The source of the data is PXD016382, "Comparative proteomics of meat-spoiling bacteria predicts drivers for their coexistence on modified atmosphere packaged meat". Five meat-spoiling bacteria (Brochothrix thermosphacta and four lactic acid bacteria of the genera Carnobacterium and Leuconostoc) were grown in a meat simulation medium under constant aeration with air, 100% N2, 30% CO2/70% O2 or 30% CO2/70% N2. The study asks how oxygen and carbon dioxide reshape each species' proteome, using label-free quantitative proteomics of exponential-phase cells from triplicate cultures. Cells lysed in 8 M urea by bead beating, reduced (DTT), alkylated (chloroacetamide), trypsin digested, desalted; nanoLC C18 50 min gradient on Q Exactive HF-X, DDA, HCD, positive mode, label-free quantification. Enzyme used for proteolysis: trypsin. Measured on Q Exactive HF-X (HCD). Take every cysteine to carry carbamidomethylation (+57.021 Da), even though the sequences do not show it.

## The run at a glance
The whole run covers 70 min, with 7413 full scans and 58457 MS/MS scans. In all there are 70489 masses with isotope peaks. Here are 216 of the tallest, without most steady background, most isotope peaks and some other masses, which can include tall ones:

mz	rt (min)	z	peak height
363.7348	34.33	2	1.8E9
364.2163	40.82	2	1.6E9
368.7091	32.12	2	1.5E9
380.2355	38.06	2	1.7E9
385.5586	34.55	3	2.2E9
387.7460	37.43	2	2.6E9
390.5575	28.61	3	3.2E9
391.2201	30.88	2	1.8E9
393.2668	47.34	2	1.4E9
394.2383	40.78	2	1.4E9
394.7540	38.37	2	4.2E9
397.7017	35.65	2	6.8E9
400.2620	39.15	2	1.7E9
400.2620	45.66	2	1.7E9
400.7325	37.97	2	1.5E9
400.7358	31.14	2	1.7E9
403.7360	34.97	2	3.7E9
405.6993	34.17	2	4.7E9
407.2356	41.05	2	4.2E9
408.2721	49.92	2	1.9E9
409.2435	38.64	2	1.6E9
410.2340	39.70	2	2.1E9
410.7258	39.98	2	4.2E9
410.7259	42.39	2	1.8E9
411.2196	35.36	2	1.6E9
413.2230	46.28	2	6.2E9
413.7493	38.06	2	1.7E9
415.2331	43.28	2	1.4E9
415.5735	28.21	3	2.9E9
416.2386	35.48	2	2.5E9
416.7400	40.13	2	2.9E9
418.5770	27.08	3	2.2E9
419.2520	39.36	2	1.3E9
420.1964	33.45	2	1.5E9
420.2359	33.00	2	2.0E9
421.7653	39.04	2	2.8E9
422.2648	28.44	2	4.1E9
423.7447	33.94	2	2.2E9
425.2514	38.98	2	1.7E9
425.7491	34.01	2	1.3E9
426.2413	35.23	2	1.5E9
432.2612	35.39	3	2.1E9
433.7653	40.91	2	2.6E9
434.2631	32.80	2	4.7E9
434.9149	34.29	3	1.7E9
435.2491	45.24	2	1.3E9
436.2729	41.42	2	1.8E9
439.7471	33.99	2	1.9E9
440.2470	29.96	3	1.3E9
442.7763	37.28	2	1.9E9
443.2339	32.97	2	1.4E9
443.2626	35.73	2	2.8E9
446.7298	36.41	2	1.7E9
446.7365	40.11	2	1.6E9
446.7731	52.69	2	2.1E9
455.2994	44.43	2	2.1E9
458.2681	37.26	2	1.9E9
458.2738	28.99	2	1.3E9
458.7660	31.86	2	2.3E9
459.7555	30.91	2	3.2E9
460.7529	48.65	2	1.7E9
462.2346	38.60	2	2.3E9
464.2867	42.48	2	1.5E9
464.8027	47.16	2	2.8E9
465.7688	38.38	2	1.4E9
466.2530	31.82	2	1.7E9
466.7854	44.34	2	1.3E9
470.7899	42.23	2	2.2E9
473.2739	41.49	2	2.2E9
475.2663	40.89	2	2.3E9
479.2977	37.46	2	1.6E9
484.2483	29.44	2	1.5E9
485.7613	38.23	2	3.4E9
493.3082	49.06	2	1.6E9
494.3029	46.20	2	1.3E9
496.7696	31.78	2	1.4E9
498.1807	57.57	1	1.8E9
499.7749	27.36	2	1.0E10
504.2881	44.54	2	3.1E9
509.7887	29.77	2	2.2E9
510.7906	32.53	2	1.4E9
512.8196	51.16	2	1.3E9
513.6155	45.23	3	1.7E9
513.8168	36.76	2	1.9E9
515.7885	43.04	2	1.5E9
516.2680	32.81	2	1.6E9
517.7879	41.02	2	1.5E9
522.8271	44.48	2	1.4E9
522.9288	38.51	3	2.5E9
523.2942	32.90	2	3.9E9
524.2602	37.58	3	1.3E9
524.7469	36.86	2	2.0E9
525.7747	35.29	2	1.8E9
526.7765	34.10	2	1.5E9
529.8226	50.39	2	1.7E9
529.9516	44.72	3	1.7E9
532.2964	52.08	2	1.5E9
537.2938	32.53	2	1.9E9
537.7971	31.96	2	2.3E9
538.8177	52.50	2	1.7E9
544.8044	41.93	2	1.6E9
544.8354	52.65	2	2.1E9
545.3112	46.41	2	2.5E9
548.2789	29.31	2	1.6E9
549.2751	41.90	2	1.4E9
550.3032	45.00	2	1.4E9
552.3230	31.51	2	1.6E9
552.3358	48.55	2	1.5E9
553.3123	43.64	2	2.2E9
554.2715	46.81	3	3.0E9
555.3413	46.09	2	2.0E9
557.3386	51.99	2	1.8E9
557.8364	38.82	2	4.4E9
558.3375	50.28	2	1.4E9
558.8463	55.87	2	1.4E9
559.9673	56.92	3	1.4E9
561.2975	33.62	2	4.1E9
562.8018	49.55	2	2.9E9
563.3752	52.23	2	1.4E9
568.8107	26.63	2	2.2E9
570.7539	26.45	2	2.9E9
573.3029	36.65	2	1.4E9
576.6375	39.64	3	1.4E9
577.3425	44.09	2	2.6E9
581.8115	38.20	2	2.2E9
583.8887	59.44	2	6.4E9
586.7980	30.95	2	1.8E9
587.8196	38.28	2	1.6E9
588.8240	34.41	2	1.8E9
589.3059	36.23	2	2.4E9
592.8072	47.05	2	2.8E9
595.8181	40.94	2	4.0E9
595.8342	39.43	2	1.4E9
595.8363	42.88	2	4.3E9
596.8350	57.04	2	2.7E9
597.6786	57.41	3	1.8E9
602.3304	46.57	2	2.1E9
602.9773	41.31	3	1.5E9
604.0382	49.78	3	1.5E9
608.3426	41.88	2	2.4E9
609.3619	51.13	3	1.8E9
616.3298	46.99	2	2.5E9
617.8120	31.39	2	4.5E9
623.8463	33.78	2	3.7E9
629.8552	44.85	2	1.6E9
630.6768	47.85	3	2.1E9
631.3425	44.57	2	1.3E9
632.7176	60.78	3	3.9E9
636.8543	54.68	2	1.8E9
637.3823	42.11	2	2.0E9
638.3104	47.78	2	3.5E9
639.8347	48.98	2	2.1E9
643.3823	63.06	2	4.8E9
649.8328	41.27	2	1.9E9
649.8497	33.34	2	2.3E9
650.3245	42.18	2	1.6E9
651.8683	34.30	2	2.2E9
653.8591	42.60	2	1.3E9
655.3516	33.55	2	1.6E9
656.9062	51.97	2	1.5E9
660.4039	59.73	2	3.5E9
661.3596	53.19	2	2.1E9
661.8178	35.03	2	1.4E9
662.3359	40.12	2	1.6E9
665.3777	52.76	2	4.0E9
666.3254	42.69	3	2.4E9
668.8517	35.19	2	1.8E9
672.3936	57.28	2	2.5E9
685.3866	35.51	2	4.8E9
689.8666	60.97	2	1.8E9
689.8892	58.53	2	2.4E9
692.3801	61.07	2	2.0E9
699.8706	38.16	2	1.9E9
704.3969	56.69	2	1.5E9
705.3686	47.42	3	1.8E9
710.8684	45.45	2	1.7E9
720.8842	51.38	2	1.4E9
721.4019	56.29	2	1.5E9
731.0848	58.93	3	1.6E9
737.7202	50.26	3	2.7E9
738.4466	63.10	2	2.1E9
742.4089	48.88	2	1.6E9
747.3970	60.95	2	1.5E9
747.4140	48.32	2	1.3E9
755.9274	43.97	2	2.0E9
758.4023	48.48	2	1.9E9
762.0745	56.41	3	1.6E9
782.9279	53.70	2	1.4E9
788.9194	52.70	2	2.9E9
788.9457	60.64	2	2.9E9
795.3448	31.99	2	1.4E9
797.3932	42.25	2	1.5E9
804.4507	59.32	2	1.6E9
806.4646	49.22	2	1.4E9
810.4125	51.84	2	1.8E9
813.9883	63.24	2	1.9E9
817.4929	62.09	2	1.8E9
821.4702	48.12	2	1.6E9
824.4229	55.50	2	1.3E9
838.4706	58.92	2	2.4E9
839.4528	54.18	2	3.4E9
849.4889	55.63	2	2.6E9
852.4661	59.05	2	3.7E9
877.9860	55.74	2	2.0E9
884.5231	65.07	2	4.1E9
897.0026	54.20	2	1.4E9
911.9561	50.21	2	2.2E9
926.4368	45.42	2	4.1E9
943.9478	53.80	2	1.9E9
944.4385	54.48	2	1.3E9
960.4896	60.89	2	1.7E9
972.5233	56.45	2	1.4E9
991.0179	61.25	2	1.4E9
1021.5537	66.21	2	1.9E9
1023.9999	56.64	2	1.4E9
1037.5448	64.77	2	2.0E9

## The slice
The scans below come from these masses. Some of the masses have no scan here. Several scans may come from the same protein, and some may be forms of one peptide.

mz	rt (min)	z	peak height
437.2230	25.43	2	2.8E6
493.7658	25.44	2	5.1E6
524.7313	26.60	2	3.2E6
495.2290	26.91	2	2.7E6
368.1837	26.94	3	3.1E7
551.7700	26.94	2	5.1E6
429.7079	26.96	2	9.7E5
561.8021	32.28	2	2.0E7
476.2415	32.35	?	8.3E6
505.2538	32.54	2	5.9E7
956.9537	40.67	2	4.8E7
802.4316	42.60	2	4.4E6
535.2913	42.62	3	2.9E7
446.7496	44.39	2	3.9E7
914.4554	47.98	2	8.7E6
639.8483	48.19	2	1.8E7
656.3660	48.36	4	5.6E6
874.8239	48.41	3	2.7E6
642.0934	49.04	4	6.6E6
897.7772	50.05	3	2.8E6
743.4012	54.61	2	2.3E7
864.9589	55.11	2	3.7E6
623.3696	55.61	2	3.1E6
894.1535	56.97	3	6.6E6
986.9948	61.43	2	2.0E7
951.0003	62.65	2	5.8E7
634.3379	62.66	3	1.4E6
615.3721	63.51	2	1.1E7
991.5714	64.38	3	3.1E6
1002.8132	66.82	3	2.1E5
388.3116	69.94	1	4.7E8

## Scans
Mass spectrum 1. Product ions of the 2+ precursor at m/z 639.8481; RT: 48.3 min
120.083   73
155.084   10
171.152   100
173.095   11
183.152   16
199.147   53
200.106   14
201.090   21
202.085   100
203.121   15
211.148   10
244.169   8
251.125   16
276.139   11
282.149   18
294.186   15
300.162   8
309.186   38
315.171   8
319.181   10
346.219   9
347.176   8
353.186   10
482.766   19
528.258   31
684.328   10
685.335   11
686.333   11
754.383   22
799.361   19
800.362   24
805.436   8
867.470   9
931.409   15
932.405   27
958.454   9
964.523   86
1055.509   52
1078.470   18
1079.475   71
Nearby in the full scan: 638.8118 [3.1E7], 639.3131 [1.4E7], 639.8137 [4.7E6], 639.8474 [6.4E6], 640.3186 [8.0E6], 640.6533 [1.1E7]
Hits:
1. SNIPLSIDTYR (highly likely, 90%)
Identified fragments: b2 202.085; b3 315.171; y8²⁺ 482.766; y6 754.383; y7 867.470; y8 964.523

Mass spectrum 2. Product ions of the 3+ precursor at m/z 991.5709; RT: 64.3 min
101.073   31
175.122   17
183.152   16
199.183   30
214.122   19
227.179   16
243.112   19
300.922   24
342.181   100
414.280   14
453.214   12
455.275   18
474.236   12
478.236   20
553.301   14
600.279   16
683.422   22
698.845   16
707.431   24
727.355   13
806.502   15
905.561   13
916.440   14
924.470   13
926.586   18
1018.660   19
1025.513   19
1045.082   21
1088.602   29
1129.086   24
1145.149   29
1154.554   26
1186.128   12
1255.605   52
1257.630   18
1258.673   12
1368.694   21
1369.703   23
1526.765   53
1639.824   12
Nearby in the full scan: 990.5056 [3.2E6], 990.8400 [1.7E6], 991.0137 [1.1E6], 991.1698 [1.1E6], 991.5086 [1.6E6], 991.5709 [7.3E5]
Hits:
1. VGSVINIISGPSNSADIESILVVGVHGPLK at M+1 (highly likely, 90%)
Identified fragments: y4 414.280; b6-NH3 553.301; b7 683.422; y7 707.431; y8 806.502; y9 905.561; y10 1018.660; y21²⁺ 1045.082; y22²⁺ 1088.602; y23²⁺ 1145.149

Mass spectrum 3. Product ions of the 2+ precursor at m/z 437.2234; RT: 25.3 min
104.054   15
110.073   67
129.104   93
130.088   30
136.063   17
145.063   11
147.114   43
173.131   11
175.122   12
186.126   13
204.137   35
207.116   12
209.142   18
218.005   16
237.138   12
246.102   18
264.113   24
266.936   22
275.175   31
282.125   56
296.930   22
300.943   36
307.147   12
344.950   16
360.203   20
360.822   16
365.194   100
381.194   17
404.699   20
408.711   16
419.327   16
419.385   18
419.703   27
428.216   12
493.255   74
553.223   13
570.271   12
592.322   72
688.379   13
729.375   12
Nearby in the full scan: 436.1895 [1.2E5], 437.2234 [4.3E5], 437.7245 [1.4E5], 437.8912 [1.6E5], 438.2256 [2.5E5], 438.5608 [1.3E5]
Hits:
1. GSHVSMAGK (almost certain, 99%)
Identified fragments: immonium M 104.054; immonium H 110.073; y1-H2O 129.104; y1-NH3 130.088; b2 145.063; y1 147.114; y2-H2O 186.126; y2 204.137; internal-HV-CO 209.142; internal-HV 237.138; b3-H2O 264.113; y3 275.175; b3 282.125; y7²⁺ 365.194; b4 381.194; y8²⁺ 408.711; precursor-H2O²⁺ 428.216; y5 493.255; y6 592.322; y7 729.375

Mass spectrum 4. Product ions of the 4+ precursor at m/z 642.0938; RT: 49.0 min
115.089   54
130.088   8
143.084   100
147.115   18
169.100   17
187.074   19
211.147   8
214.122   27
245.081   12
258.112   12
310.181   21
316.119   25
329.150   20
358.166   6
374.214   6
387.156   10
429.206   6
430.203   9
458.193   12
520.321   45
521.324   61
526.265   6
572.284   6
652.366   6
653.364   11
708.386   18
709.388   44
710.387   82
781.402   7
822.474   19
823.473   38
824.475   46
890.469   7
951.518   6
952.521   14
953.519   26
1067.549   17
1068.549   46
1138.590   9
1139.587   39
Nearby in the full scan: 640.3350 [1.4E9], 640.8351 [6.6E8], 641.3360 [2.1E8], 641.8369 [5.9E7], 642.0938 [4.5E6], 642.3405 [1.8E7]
Hits: not identified

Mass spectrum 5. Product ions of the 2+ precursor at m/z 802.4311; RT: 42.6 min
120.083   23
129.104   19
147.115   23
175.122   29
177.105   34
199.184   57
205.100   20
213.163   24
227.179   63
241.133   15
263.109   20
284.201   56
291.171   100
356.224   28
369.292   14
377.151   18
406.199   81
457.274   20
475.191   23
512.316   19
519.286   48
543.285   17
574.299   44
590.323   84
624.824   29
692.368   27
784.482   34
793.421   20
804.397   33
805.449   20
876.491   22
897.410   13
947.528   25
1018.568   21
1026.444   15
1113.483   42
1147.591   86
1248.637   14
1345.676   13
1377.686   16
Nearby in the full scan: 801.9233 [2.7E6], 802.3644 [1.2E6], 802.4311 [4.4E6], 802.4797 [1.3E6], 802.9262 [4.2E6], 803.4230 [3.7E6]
Hits:
1. ILETPFVGEDKNNK (highly likely, 90%)
Identified fragments: immonium F 120.083; y1-H2O 129.104; y1 147.115; a2 199.184; b2 227.179; b3 356.224; b4 457.274; y10²⁺ 574.299; y11²⁺ 624.824; precursor-H2O²⁺ 793.421; y7 804.397; y10 1147.591; y11 1248.637; y12 1377.686
Looks chimeric with: ITDEQAAALGSSLNSK, 2+, precursor 802.92. Ions: y7 692.368; y8 805.449; y9 876.491; y10 947.528; y11 1018.568

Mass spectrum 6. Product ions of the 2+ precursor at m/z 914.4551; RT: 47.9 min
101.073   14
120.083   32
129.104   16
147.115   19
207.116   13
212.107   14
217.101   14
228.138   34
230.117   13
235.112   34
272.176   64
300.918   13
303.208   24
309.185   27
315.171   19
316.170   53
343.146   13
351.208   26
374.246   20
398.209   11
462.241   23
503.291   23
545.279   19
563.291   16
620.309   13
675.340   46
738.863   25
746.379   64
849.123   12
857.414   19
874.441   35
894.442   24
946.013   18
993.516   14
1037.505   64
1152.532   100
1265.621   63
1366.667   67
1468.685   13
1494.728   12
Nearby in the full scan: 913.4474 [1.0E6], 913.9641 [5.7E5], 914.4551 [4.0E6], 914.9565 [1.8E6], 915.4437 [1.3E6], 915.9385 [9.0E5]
Hits:
1. FSVQTLDYQAGDEAGVK (almost certain, 99%)
Identified fragments: immonium Q 101.073; immonium F 120.083; y1-H2O 129.104; y1 147.115; a2 207.116; internal-QT-H2O 212.107; b2-H2O 217.101; internal-VQ 228.138; internal-QT 230.117; b2 235.112; y3 303.208; internal-SVQ 315.171; b3-H2O 316.170; y4 374.246; b4 462.241; y5 503.291; b5-H2O 545.279; b5 563.291; y7 675.340; y14-H2O²⁺ 738.863; y8 746.379; y9-NH3 857.414; y9 874.441; y10 1037.505; y11 1152.532; y12 1265.621; y13 1366.667; y14 1494.728

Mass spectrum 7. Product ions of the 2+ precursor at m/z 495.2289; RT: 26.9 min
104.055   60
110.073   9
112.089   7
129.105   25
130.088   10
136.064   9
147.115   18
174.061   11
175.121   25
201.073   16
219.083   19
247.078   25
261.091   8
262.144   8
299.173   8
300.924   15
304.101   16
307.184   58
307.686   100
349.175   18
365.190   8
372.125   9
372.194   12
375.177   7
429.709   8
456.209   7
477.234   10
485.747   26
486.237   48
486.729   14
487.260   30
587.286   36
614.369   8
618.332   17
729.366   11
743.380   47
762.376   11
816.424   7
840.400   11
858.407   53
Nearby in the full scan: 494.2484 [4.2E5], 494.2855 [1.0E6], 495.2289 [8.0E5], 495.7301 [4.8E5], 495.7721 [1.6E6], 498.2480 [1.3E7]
Hits:
1. MDGVTHSDK (almost certain, 99%)
Identified fragments: immonium M 104.055; immonium H 110.073; y1-H2O 129.105; y1-NH3 130.088; y1 147.115; a2 219.083; b2 247.078; y2 262.144; b3 304.101; y3 349.175; y7²⁺ 372.194; y8²⁺ 429.709; y4 486.237; y5 587.286; y7 743.380; y8-H2O 840.400; y8 858.407

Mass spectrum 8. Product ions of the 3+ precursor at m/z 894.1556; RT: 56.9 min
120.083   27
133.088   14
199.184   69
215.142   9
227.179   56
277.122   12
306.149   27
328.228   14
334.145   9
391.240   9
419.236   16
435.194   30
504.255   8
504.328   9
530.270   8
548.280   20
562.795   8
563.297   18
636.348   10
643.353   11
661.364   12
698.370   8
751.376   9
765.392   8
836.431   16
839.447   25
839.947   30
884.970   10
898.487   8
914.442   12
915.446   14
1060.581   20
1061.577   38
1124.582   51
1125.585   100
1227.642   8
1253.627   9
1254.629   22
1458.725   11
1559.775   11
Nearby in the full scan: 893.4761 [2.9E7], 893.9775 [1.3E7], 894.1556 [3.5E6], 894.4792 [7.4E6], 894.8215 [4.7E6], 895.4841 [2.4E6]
Hits:
1. IIEGLNQVLHADQTAQIALETM(ox)AGK (about even, 60%)
Identified fragments: a2 199.184; b2 227.179; a3 328.228; y10-H2O²⁺ 530.270; b12-H2O²⁺ 643.353; y7 765.392; y8 836.431; y21-H2O²⁺ 1125.585; y23²⁺ 1227.642

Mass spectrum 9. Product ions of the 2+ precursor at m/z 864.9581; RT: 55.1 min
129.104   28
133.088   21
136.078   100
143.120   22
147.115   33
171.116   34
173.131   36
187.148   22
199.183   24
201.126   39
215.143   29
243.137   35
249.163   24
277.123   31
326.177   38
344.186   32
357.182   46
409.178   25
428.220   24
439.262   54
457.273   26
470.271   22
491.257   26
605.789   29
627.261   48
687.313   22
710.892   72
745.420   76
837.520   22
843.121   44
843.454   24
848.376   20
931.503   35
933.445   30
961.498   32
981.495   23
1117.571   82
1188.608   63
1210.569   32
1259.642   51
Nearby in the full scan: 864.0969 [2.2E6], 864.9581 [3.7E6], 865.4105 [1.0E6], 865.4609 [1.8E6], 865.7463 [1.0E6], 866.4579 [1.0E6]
Hits:
1. GLADLAAGEWPEATVTK (almost certain, 99%)
Identified fragments: y1-H2O 129.104; a2 143.120; y1 147.115; b2 171.116; b4 357.182; b5 470.271; y7 745.420; y8 931.503; y10 1117.571; y11 1188.608; y12 1259.642

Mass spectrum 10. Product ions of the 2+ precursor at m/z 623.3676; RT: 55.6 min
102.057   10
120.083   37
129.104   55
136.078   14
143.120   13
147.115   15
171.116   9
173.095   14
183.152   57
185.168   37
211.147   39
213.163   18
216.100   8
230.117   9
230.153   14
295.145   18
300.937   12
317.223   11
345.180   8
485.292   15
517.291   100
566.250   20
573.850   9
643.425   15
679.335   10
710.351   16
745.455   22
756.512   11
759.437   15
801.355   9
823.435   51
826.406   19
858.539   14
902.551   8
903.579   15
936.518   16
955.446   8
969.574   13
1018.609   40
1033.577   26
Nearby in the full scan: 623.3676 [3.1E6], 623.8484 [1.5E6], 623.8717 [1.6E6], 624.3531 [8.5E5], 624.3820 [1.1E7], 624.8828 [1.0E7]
Hits:
1. VLPIIEM(ox)ISSK (almost certain, 99%)
Identified fragments: immonium E 102.057; y1-H2O 129.104; y1 147.115; a2 185.168; b2 213.163; y9-CH4SO²⁺ 485.292; y9²⁺ 517.291; y6 710.351; y7-CH4SO 759.437; y7 823.435; y8 936.518; y9-CH4SO 969.574; y9 1033.577

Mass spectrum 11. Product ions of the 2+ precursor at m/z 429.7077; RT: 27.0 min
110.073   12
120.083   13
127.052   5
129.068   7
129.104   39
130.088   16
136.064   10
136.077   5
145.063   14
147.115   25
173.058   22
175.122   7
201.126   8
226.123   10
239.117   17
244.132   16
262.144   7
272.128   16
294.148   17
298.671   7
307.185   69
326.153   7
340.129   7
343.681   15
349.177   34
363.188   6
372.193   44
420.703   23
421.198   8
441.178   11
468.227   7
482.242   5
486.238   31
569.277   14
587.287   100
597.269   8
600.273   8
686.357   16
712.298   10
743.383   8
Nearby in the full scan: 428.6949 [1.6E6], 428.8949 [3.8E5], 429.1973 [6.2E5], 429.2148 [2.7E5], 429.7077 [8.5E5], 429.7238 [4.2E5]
Relative to scan 7, the neutral mass is about 131.04 Da lighter. Shared peaks include scan 7's y1, y2, y3, y4, y5, y7 and y7²⁺. Moved by the same mass: that scan's b3 to 173.058 (b2 here).
Hits:
1. DGVTHSDK (almost certain, 99%)
Identified fragments: immonium H 110.073; y1-H2O 129.104; y1-NH3 130.088; a2 145.063; y1 147.115; b2 173.058; internal-VT 201.126; internal-TH 239.117; a3 244.132; y2 262.144; b3 272.128; y5²⁺ 294.148; internal-THS 326.153; internal-HSD 340.129; y6²⁺ 343.681; y3 349.177; y7-H2O²⁺ 363.188; y7²⁺ 372.193; precursor-H2O²⁺ 420.703; precursor-NH3²⁺ 421.198; internal-THSD 441.178; y4-H2O 468.227; y4 486.238; y5-H2O 569.277; y5 587.287; b6 597.269; y6 686.357; b7 712.298; y7 743.383

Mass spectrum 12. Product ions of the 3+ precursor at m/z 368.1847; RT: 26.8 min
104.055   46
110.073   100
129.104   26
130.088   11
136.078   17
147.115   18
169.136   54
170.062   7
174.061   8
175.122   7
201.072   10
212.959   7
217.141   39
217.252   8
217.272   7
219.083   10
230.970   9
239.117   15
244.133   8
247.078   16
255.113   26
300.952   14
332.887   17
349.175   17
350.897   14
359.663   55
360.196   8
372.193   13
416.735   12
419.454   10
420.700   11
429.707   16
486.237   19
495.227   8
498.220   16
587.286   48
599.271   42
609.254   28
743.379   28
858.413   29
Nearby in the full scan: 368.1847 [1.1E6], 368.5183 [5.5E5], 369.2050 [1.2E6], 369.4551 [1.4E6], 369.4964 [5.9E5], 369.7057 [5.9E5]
Compared with scan 7, the neutral mass is about 113.09 Da heavier. The two peak together, so the shorter may have broken off the longer in the ion source. Shared peaks include scan 7's y1, y3, y4, y5, y7, y7²⁺, y8 and y8²⁺.
Hits:
1. IMDGVTHSDK (almost certain, 99%)
Identified fragments: immonium M 104.055; immonium H 110.073; y1-H2O 129.104; y1-NH3 130.088; y1 147.115; a2 217.141; internal-MD-CO 219.083; internal-TH 239.117; y2-H2O 244.133; internal-MD 247.078; y3 349.175; y7²⁺ 372.193; y8-H2O²⁺ 420.700; y8²⁺ 429.707; y4 486.237; y9²⁺ 495.227; y5 587.286; y7 743.379; y8 858.413

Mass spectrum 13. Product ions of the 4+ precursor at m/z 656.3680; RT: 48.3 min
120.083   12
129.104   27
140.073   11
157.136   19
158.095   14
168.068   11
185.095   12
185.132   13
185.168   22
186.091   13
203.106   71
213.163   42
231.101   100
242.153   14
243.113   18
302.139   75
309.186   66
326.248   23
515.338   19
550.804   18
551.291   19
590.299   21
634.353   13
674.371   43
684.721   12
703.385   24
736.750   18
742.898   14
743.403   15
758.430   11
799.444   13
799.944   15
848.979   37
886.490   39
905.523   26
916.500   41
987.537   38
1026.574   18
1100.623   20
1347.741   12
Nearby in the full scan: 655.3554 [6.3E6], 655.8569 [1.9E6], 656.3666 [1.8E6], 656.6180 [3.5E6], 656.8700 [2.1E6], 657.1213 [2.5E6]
Hits:
1. TEALGVNQIVLHPGAHVGAGADVGIAR (highly likely, 90%)
Identified fragments: internal-AL-CO 157.136; y1-NH3 158.095; internal-AL 185.132; internal-GAG 186.091; a2 203.106; b2 231.101; internal-QI 242.153; internal-NQ 243.113; b3 302.139; y5 515.338; y15²⁺ 674.371; y21³⁺ 684.721; b22³⁺ 703.385; y23³⁺ 736.750; y16²⁺ 742.898; y16²⁺+i 743.403; y8 758.430; y17²⁺ 799.444; y17²⁺+i 799.944; y18²⁺ 848.979; y10 886.490; y19²⁺ 905.523; y21²⁺ 1026.574; y15 1347.741
Looks chimeric with: VLLAGGVIGQETR, 2+, precursor 656.89. Ions: b2 213.163; b3 326.248; y5 590.299; y9 916.500; y10 987.537; y11 1100.623

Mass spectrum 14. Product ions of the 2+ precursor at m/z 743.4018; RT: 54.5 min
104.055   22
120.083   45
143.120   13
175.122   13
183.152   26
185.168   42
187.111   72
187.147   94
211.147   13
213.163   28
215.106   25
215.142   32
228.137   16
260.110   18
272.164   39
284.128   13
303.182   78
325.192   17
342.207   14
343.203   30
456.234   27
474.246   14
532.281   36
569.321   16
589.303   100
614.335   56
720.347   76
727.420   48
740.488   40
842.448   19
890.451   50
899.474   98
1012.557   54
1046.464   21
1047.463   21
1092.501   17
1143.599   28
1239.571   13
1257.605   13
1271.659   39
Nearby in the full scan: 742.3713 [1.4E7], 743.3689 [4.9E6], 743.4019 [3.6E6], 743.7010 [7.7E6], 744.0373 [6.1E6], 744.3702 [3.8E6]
Hits:
1. TIGAMLGDLPVDQR (almost certain, 99%)
Identified fragments: immonium M 104.055; y1 175.122; internal-LP-CO 183.152; internal-VD-CO 187.111; a2 187.147; internal-LP 211.147; internal-VD 215.106; b2 215.142; internal-GAM 260.110; b3 272.164; y2 303.182; b4-H2O 325.192; b4 343.203; b5-H2O 456.234; b5 474.246; b6-H2O 569.321; y5 614.335; y6 727.420; y7 842.448; y8 899.474; y9 1012.557; y10 1143.599; y12 1271.659

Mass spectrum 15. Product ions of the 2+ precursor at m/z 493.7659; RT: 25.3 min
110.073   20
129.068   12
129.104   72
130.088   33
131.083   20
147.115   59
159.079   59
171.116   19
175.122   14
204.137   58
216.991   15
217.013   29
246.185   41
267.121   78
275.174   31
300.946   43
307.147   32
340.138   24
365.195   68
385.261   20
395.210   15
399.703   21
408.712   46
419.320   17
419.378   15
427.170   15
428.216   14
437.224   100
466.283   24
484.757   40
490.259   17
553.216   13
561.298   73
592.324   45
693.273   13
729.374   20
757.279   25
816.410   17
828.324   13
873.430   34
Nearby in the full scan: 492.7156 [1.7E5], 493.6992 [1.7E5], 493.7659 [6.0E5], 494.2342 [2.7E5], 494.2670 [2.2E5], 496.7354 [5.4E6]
Relative to scan 3, this peptide measures about 113.08 Da heavier. The two peak together, so the shorter may have broken off the longer in the ion source. Recurring here: scan 3's y1, y2, y3, y6, y7, y7²⁺ and y8²⁺. Shifted by that mass: scan 3's b3 to 395.210 (b4 here).
Hits:
1. IGSHVSMAGK (almost certain, 99%)
Identified fragments: immonium H 110.073; internal-AG 129.068; y1-H2O 129.104; y1-NH3 130.088; y1 147.115; b2 171.116; y2 204.137; y3 275.174; y7²⁺ 365.195; b4 395.210; y8-H2O²⁺ 399.703; y8²⁺ 408.712; y9-H2O²⁺ 428.216; y9²⁺ 437.224; precursor-H2O²⁺ 484.757; y6 592.324; y7 729.374; y8 816.410; y9 873.430

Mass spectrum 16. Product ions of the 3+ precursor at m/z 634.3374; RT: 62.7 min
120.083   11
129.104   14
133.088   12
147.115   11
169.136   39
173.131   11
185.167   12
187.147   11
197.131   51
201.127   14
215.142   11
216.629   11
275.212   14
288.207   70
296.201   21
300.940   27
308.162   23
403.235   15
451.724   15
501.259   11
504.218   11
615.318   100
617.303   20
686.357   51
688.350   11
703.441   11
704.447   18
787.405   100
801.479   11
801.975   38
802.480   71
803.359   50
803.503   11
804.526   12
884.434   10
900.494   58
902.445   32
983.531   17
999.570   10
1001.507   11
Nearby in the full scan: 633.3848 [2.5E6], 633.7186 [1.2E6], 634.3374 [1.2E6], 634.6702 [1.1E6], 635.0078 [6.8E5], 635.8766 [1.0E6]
Hits:
1. CETLLADVVLTAPDDLR (almost certain, 99%)
Identified fragments: internal-TL-CO 187.147; internal-TL-H2O 197.131; internal-TL 215.142; y2 288.207; y5²⁺ 308.162; y3 403.235; b4 504.218; y5 615.318; b5 617.303; y6 686.357; y7 787.405; b8-H2O 884.434; y8 900.494; b8 902.445; y9 999.570; b9 1001.507

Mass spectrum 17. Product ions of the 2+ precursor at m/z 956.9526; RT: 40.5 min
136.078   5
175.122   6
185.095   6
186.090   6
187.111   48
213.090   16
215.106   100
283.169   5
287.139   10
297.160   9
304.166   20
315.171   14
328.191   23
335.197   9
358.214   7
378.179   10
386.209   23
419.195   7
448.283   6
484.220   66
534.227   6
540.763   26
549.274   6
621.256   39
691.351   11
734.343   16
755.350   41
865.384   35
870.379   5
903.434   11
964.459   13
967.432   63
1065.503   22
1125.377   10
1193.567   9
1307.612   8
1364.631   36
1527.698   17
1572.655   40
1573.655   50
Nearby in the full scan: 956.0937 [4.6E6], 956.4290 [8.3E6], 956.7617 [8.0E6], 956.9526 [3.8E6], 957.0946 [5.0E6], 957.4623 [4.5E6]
Hits:
1. VTNAYGNQTVMISDDER (almost certain, 99%)
Identified fragments: immonium Y 136.078; y1 175.122; y2-NH3 287.139; b3-H2O 297.160; y2 304.166; b3 315.171; a4 358.214; b4 386.209; y3 419.195; y4 534.227; b5 549.274; y5 621.256; y6 734.343; y13-H2O²⁺ 755.350; y7 865.384; y8 964.459; y9 1065.503; y10 1193.567; y11 1307.612; y12 1364.631; y13 1527.698

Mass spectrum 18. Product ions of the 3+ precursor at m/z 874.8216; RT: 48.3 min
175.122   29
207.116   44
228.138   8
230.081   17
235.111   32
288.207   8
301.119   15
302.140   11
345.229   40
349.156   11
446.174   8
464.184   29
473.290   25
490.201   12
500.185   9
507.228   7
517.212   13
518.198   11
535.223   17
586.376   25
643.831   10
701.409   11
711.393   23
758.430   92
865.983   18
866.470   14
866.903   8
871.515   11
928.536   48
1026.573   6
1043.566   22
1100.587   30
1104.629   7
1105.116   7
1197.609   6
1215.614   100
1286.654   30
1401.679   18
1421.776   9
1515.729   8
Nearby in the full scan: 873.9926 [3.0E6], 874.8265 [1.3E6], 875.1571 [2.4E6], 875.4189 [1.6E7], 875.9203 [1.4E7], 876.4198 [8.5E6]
The same neutral mass as scan 13, in a different charge state and at about the same time. The peaks in common include scan 13's b3, y8 and y21²⁺.
Hits:
1. TEALGVNQIVLHPGAHVGAGADVGIAR (about even, 60%)
Identified fragments: y1 175.122; b3 302.140; y8 758.430; y21²⁺ 1026.573

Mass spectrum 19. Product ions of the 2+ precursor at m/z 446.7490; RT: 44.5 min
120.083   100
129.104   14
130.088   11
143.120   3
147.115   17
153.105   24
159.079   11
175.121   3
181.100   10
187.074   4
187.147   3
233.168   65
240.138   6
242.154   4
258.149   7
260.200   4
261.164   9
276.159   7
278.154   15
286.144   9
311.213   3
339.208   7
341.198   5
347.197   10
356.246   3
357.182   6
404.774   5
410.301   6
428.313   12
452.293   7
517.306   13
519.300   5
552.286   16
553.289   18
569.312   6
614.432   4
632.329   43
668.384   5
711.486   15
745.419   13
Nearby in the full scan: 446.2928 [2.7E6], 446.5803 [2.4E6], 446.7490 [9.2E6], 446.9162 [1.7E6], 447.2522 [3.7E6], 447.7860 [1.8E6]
Hits:
1. FLDGLAEK (almost certain, 99%)
Identified fragments: immonium F 120.083; y1-H2O 129.104; y1-NH3 130.088; y1 147.115; a2 233.168; internal-GLA 242.154; y2-H2O 258.149; b2 261.164; y2 276.159; internal-LDG 286.144; y3 347.197; internal-DGLA 357.182; y5 517.306; y6 632.329; y7 745.419

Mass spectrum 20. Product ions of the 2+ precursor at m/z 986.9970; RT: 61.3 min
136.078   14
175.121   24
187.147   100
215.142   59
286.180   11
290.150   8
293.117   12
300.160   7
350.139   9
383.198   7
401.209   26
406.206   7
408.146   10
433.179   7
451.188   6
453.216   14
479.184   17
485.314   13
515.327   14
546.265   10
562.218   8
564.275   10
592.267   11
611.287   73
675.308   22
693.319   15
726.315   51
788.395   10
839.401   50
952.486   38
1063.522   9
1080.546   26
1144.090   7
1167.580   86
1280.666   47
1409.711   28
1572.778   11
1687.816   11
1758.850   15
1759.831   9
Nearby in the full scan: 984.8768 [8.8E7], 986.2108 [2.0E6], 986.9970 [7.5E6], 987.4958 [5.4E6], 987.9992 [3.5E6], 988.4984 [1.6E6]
Hits:
1. TIADYELSQLLDGTYDR (almost certain, 99%)
Identified fragments: immonium Y 136.078; y1 175.121; a2 187.147; b2 215.142; b3 286.180; y2 290.150; internal-YE 293.117; internal-IAD 300.160; internal-ADY 350.139; b4-H2O 383.198; b4 401.209; internal-YEL 406.206; internal-DYE 408.146; y3 453.216; internal-ADYE 479.184; b5-H2O 546.265; b5 564.275; y5 611.287; b6-H2O 675.308; b6 693.319; y6 726.315; b7-H2O 788.395; y7 839.401; y8 952.486; y9-NH3 1063.522; y9 1080.546; y10 1167.580; y11 1280.666; y12 1409.711; y13 1572.778; y14 1687.816; y15 1758.850

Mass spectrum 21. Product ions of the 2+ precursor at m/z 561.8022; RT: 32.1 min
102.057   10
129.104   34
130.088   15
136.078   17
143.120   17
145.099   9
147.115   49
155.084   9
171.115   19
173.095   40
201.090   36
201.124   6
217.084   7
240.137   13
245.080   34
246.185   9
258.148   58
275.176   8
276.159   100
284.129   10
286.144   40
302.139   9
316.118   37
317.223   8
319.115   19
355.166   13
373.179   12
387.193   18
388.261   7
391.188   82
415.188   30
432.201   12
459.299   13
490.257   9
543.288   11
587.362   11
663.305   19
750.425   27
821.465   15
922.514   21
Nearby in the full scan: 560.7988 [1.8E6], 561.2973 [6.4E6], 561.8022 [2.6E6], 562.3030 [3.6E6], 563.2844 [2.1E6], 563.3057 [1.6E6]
Hits:
1. AETAYQAIQK (almost certain, 99%)
Identified fragments: immonium E 102.057; y1-H2O 129.104; y1-NH3 130.088; immonium Y 136.078; y1 147.115; a2 173.095; b2 201.090; y2-NH3 258.148; y2 275.176; b3-H2O 284.129; b3 302.139; b4-H2O 355.166; b4 373.179; y3 388.261; y4 459.299; y5 587.362; y6 750.425; y7 821.465; y8 922.514

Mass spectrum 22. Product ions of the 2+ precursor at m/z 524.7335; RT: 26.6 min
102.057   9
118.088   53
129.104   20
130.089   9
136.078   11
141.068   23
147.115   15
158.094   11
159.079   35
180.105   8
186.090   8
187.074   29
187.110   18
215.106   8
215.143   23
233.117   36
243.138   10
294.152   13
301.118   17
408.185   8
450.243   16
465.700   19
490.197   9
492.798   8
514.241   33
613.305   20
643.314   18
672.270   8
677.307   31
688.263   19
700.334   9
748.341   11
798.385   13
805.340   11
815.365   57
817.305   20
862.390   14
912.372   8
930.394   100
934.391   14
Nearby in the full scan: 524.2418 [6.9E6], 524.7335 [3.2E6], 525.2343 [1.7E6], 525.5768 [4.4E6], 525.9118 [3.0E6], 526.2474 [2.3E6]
Hits:
1. GENAYGYM(ox)K (almost certain, 99%)
Identified fragments: immonium E 102.057; y1-H2O 129.104; y1-NH3 130.089; immonium Y 136.078; y1 147.115; a2 159.079; b2 187.074; y2 294.152; b3 301.118; y4-CH4SO 450.243; y4 514.241; y5-CH4SO 613.305; y5 677.307; y6 748.341; y7-CH4SO 798.385; y7 862.390

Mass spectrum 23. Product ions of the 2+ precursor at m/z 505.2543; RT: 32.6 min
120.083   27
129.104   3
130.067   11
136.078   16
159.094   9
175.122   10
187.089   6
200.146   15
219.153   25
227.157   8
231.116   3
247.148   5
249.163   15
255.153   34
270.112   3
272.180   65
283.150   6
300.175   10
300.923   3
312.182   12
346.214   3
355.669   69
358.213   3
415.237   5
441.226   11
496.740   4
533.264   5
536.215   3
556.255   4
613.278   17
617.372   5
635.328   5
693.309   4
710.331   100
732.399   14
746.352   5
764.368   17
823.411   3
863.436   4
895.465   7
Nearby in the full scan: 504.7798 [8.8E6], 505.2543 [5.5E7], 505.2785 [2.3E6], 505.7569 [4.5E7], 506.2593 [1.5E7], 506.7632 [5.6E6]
Hits:
1. WLPGDEHR (almost certain, 99%)
Identified fragments: immonium W 159.094; y1 175.122; internal-PGD 270.112; a2 272.180; b2 300.175; y2 312.182; y6²⁺ 355.669; y3 441.226; precursor-NH3²⁺ 496.740; internal-PGDEH 536.215; y4 556.255; y5 613.278; y6-NH3 693.309; y6 710.331; y7 823.411

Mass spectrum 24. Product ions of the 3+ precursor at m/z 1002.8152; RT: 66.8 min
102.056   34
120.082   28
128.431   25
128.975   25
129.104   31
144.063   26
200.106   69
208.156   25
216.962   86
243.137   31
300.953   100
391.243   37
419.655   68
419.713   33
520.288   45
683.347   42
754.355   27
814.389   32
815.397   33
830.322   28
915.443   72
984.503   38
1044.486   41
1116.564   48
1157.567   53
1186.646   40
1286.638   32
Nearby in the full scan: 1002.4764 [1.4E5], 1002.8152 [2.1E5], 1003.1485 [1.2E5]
Hits:
1. AQYEVFHQIDETQEELETMYEMLK at M+2 (highly likely, 90%)
Identified fragments: immonium E 102.056; immonium F 120.082; y1-H2O 129.104; b2 200.106; internal-EL 243.137; y3 391.243; y4 520.288; y5 683.347; y6 814.389; y6+i 815.397; y7 915.443; y8 1044.486; b9 1116.564; y9 1157.567; y10 1286.638

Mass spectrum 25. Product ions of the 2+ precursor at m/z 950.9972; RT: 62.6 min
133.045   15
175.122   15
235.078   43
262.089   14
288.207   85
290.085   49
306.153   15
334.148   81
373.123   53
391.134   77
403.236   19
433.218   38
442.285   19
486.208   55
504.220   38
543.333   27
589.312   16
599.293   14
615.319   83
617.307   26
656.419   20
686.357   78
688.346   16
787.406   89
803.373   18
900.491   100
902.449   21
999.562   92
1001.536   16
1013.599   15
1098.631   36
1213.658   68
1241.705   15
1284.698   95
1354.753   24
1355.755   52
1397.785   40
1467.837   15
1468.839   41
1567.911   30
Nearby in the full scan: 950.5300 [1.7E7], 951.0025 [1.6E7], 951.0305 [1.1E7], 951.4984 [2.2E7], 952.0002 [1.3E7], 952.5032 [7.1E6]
Same neutral mass as scan 16, at another charge and at about the same time. Recurring here: that scan's b8, y2, y3, y5, y6, y7, y8 and y9.
Hits:
1. CETLLADVVLTAPDDLR (highly likely, 90%)
Identified fragments: a1 133.045; y1 175.122; a2 262.089; y2 288.207; b2 290.085; b3-H2O 373.123; b3 391.134; y3 403.236; b4-H2O 486.208; b4 504.220; a5 589.312; b5-H2O 599.293; y5 615.319; b5 617.307; y6 686.357; b6 688.346; y7 787.406; b7 803.373; y8 900.491; b8 902.449; y9 999.562; y10 1098.631; y11 1213.658; y12 1284.698; y13 1397.785
Looks chimeric with: M(ox)SVVINDLNEIITGPLR, 2+, precursor 950.53. Ions: b2 235.078; b3 334.148; b4 433.218; y4 442.285; y5 543.333; y6 656.419; y12 1354.753; y13 1467.837

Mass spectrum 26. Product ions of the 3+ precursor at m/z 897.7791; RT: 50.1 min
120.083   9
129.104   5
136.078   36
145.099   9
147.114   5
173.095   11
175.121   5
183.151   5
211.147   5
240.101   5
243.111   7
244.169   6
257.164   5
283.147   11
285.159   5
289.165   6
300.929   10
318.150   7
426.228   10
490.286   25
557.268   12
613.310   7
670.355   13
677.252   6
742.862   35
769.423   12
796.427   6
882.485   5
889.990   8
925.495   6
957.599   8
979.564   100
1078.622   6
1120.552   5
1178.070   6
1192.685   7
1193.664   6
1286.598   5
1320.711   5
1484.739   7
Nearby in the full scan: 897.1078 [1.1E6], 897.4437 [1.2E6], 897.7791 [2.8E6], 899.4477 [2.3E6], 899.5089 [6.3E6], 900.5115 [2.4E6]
Hits:
1. ATYDNEM(ox)ASVAAEQN(deam)VPIVLMHNR at M+1 (about even, 55%)
2. ATYDNEM(ox)ASVAAEQNVPIVLMHNR at M+2 (less likely, 15%)
3. ATYDN(deam)EM(ox)ASVAAEQNVPIVLMHNR at M+1 (less likely, 10%)
4. ATYDNEM(ox)ASVAAEQ(deam)NVPIVLMHNR at M+1 (less likely, 10%)
Identified fragments, assuming the first: immonium Y 136.078; a2 145.099; b2 173.095; y1 175.121; internal-PI-CO 183.151; internal-PI 211.147; y2 289.165; b3-H2O 318.150; y3 426.228; y8²⁺ 490.286; y4 557.268; y5 670.355; b6-NH3 677.252; y6 769.423; y17²⁺ 925.495; y8 979.564; y9 1078.622; y20²⁺ 1120.552; y21²⁺ 1178.070; y10 1193.664

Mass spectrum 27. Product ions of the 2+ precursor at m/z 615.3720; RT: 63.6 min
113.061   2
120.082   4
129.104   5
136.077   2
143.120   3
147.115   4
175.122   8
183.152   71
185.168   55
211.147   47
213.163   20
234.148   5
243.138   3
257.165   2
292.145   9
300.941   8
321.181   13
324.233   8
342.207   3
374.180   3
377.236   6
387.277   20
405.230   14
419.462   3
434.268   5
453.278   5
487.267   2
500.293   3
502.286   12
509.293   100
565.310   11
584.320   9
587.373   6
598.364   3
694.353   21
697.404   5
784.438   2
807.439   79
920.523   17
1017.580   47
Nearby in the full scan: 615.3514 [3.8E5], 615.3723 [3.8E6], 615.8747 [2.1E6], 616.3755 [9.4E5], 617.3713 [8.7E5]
Relative to scan 10, this peptide measures about 15.99 Da lighter. Recurring here: scan 10's b2 and y1. Shifted by that mass, divided by the ion's charge: scan 10's y6 to 694.353, y7 to 807.439, y8 to 920.523, y9 to 1017.580, y9²⁺ to 509.293.
Hits:
1. VLPIIEMISSK (almost certain, 99%)
Identified fragments: y1-H2O 129.104; y1 147.115; internal-LP-CO 183.152; a2 185.168; internal-LP 211.147; b2 213.163; y2 234.148; internal-IE 243.138; y3 321.181; internal-LPI 324.233; internal-IEM 374.180; y4 434.268; internal-PIIE 453.278; internal-IIEM 487.267; y9-H2O²⁺ 500.293; y9²⁺ 509.293; y5 565.310; internal-PIIEM 584.320; y6 694.353; internal-PIIEMI 697.404; y7 807.439; y8 920.523; y9 1017.580

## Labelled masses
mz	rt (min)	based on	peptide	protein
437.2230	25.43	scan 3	GSHVSMAGK	nfo
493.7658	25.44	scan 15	IGSHVSMAGK	nfo
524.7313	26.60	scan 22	GENAYGYM(ox)K	prfB
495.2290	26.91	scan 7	MDGVTHSDK	nfo
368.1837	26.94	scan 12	IMDGVTHSDK	nfo
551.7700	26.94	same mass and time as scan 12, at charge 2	IMDGVTHSDK	nfo
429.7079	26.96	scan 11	DGVTHSDK	nfo
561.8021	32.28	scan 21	AETAYQAIQK	folP
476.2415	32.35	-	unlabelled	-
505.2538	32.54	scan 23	WLPGDEHR	Lactate utilization protein C (A0A291BZ09)
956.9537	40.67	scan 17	VTNAYGNQTVMISDDER	Lactate utilization protein C (A0A291BZ09)
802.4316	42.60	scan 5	ILETPFVGEDKNNK	nfo
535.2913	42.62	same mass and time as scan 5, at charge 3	ILETPFVGEDKNNK	nfo
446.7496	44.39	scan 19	FLDGLAEK	Lactate utilization protein C (A0A291BZ09)
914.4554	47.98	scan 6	FSVQTLDYQAGDEAGVK	prfB
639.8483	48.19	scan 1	SNIPLSIDTYR	folP
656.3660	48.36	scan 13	TEALGVNQIVLHPGAHVGAGADVGIAR	nfo
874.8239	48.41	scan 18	TEALGVNQIVLHPGAHVGAGADVGIAR (uncertain)	nfo, if the peptide is right
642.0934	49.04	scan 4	unlabelled	-
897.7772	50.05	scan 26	ATYDNEM(ox)ASVAAEQN(deam)VPIVLMHNR at M+1 (uncertain)	folP
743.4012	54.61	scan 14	TIGAMLGDLPVDQR	folP
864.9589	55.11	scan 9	GLADLAAGEWPEATVTK	Lactate utilization protein C (A0A291BZ09)
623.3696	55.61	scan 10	VLPIIEM(ox)ISSK	folP
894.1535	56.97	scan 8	IIEGLNQVLHADQTAQIALETM(ox)AGK (uncertain)	nfo, if the peptide is right
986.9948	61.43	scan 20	TIADYELSQLLDGTYDR	prfB
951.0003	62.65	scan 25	CETLLADVVLTAPDDLR	Lactate utilization protein C (A0A291BZ09)
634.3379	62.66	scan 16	CETLLADVVLTAPDDLR	Lactate utilization protein C (A0A291BZ09)
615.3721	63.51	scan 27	VLPIIEMISSK	folP
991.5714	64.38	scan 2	VGSVINIISGPSNSADIESILVVGVHGPLK at M+1	Lactate utilization protein C (A0A291BZ09)
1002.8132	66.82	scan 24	AQYEVFHQIDETQEELETMYEMLK at M+2	prfB
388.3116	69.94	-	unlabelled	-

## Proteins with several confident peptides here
- Scans 1, 10, 14, 21, 26 and 27: 5 peptides of Dihydropteroate synthase (folP, A0A1D2M0A4). These scans cover residues 74-105, 116-139 and 213-226 of its 271 residues.
- Scans 2, 9, 16, 17, 19, 23 and 25: 6 peptides of Lactate utilization protein C (CNY62_08475, A0A291BZ09). These scans cover residues 13-20, 60-76, 82-98, 103-127 and 203-232 of its 240 residues.
- Scans 3, 5, 7, 11, 12, 13 and 15: 7 peptides of Probable endonuclease 4 (nfo, A0A1D2KD27). These scans cover residues 4-13, 99-125, 164-173 and 257-270 of its 297 residues. Scans 8 and 18 may belong here too.
- Scans 6, 20, 22 and 24: 4 peptides of Peptide chain release factor 2 (prfB, A0A291BYI4). These scans cover residues 57-80, 101-117, 153-169 and 177-185 of its 360 residues.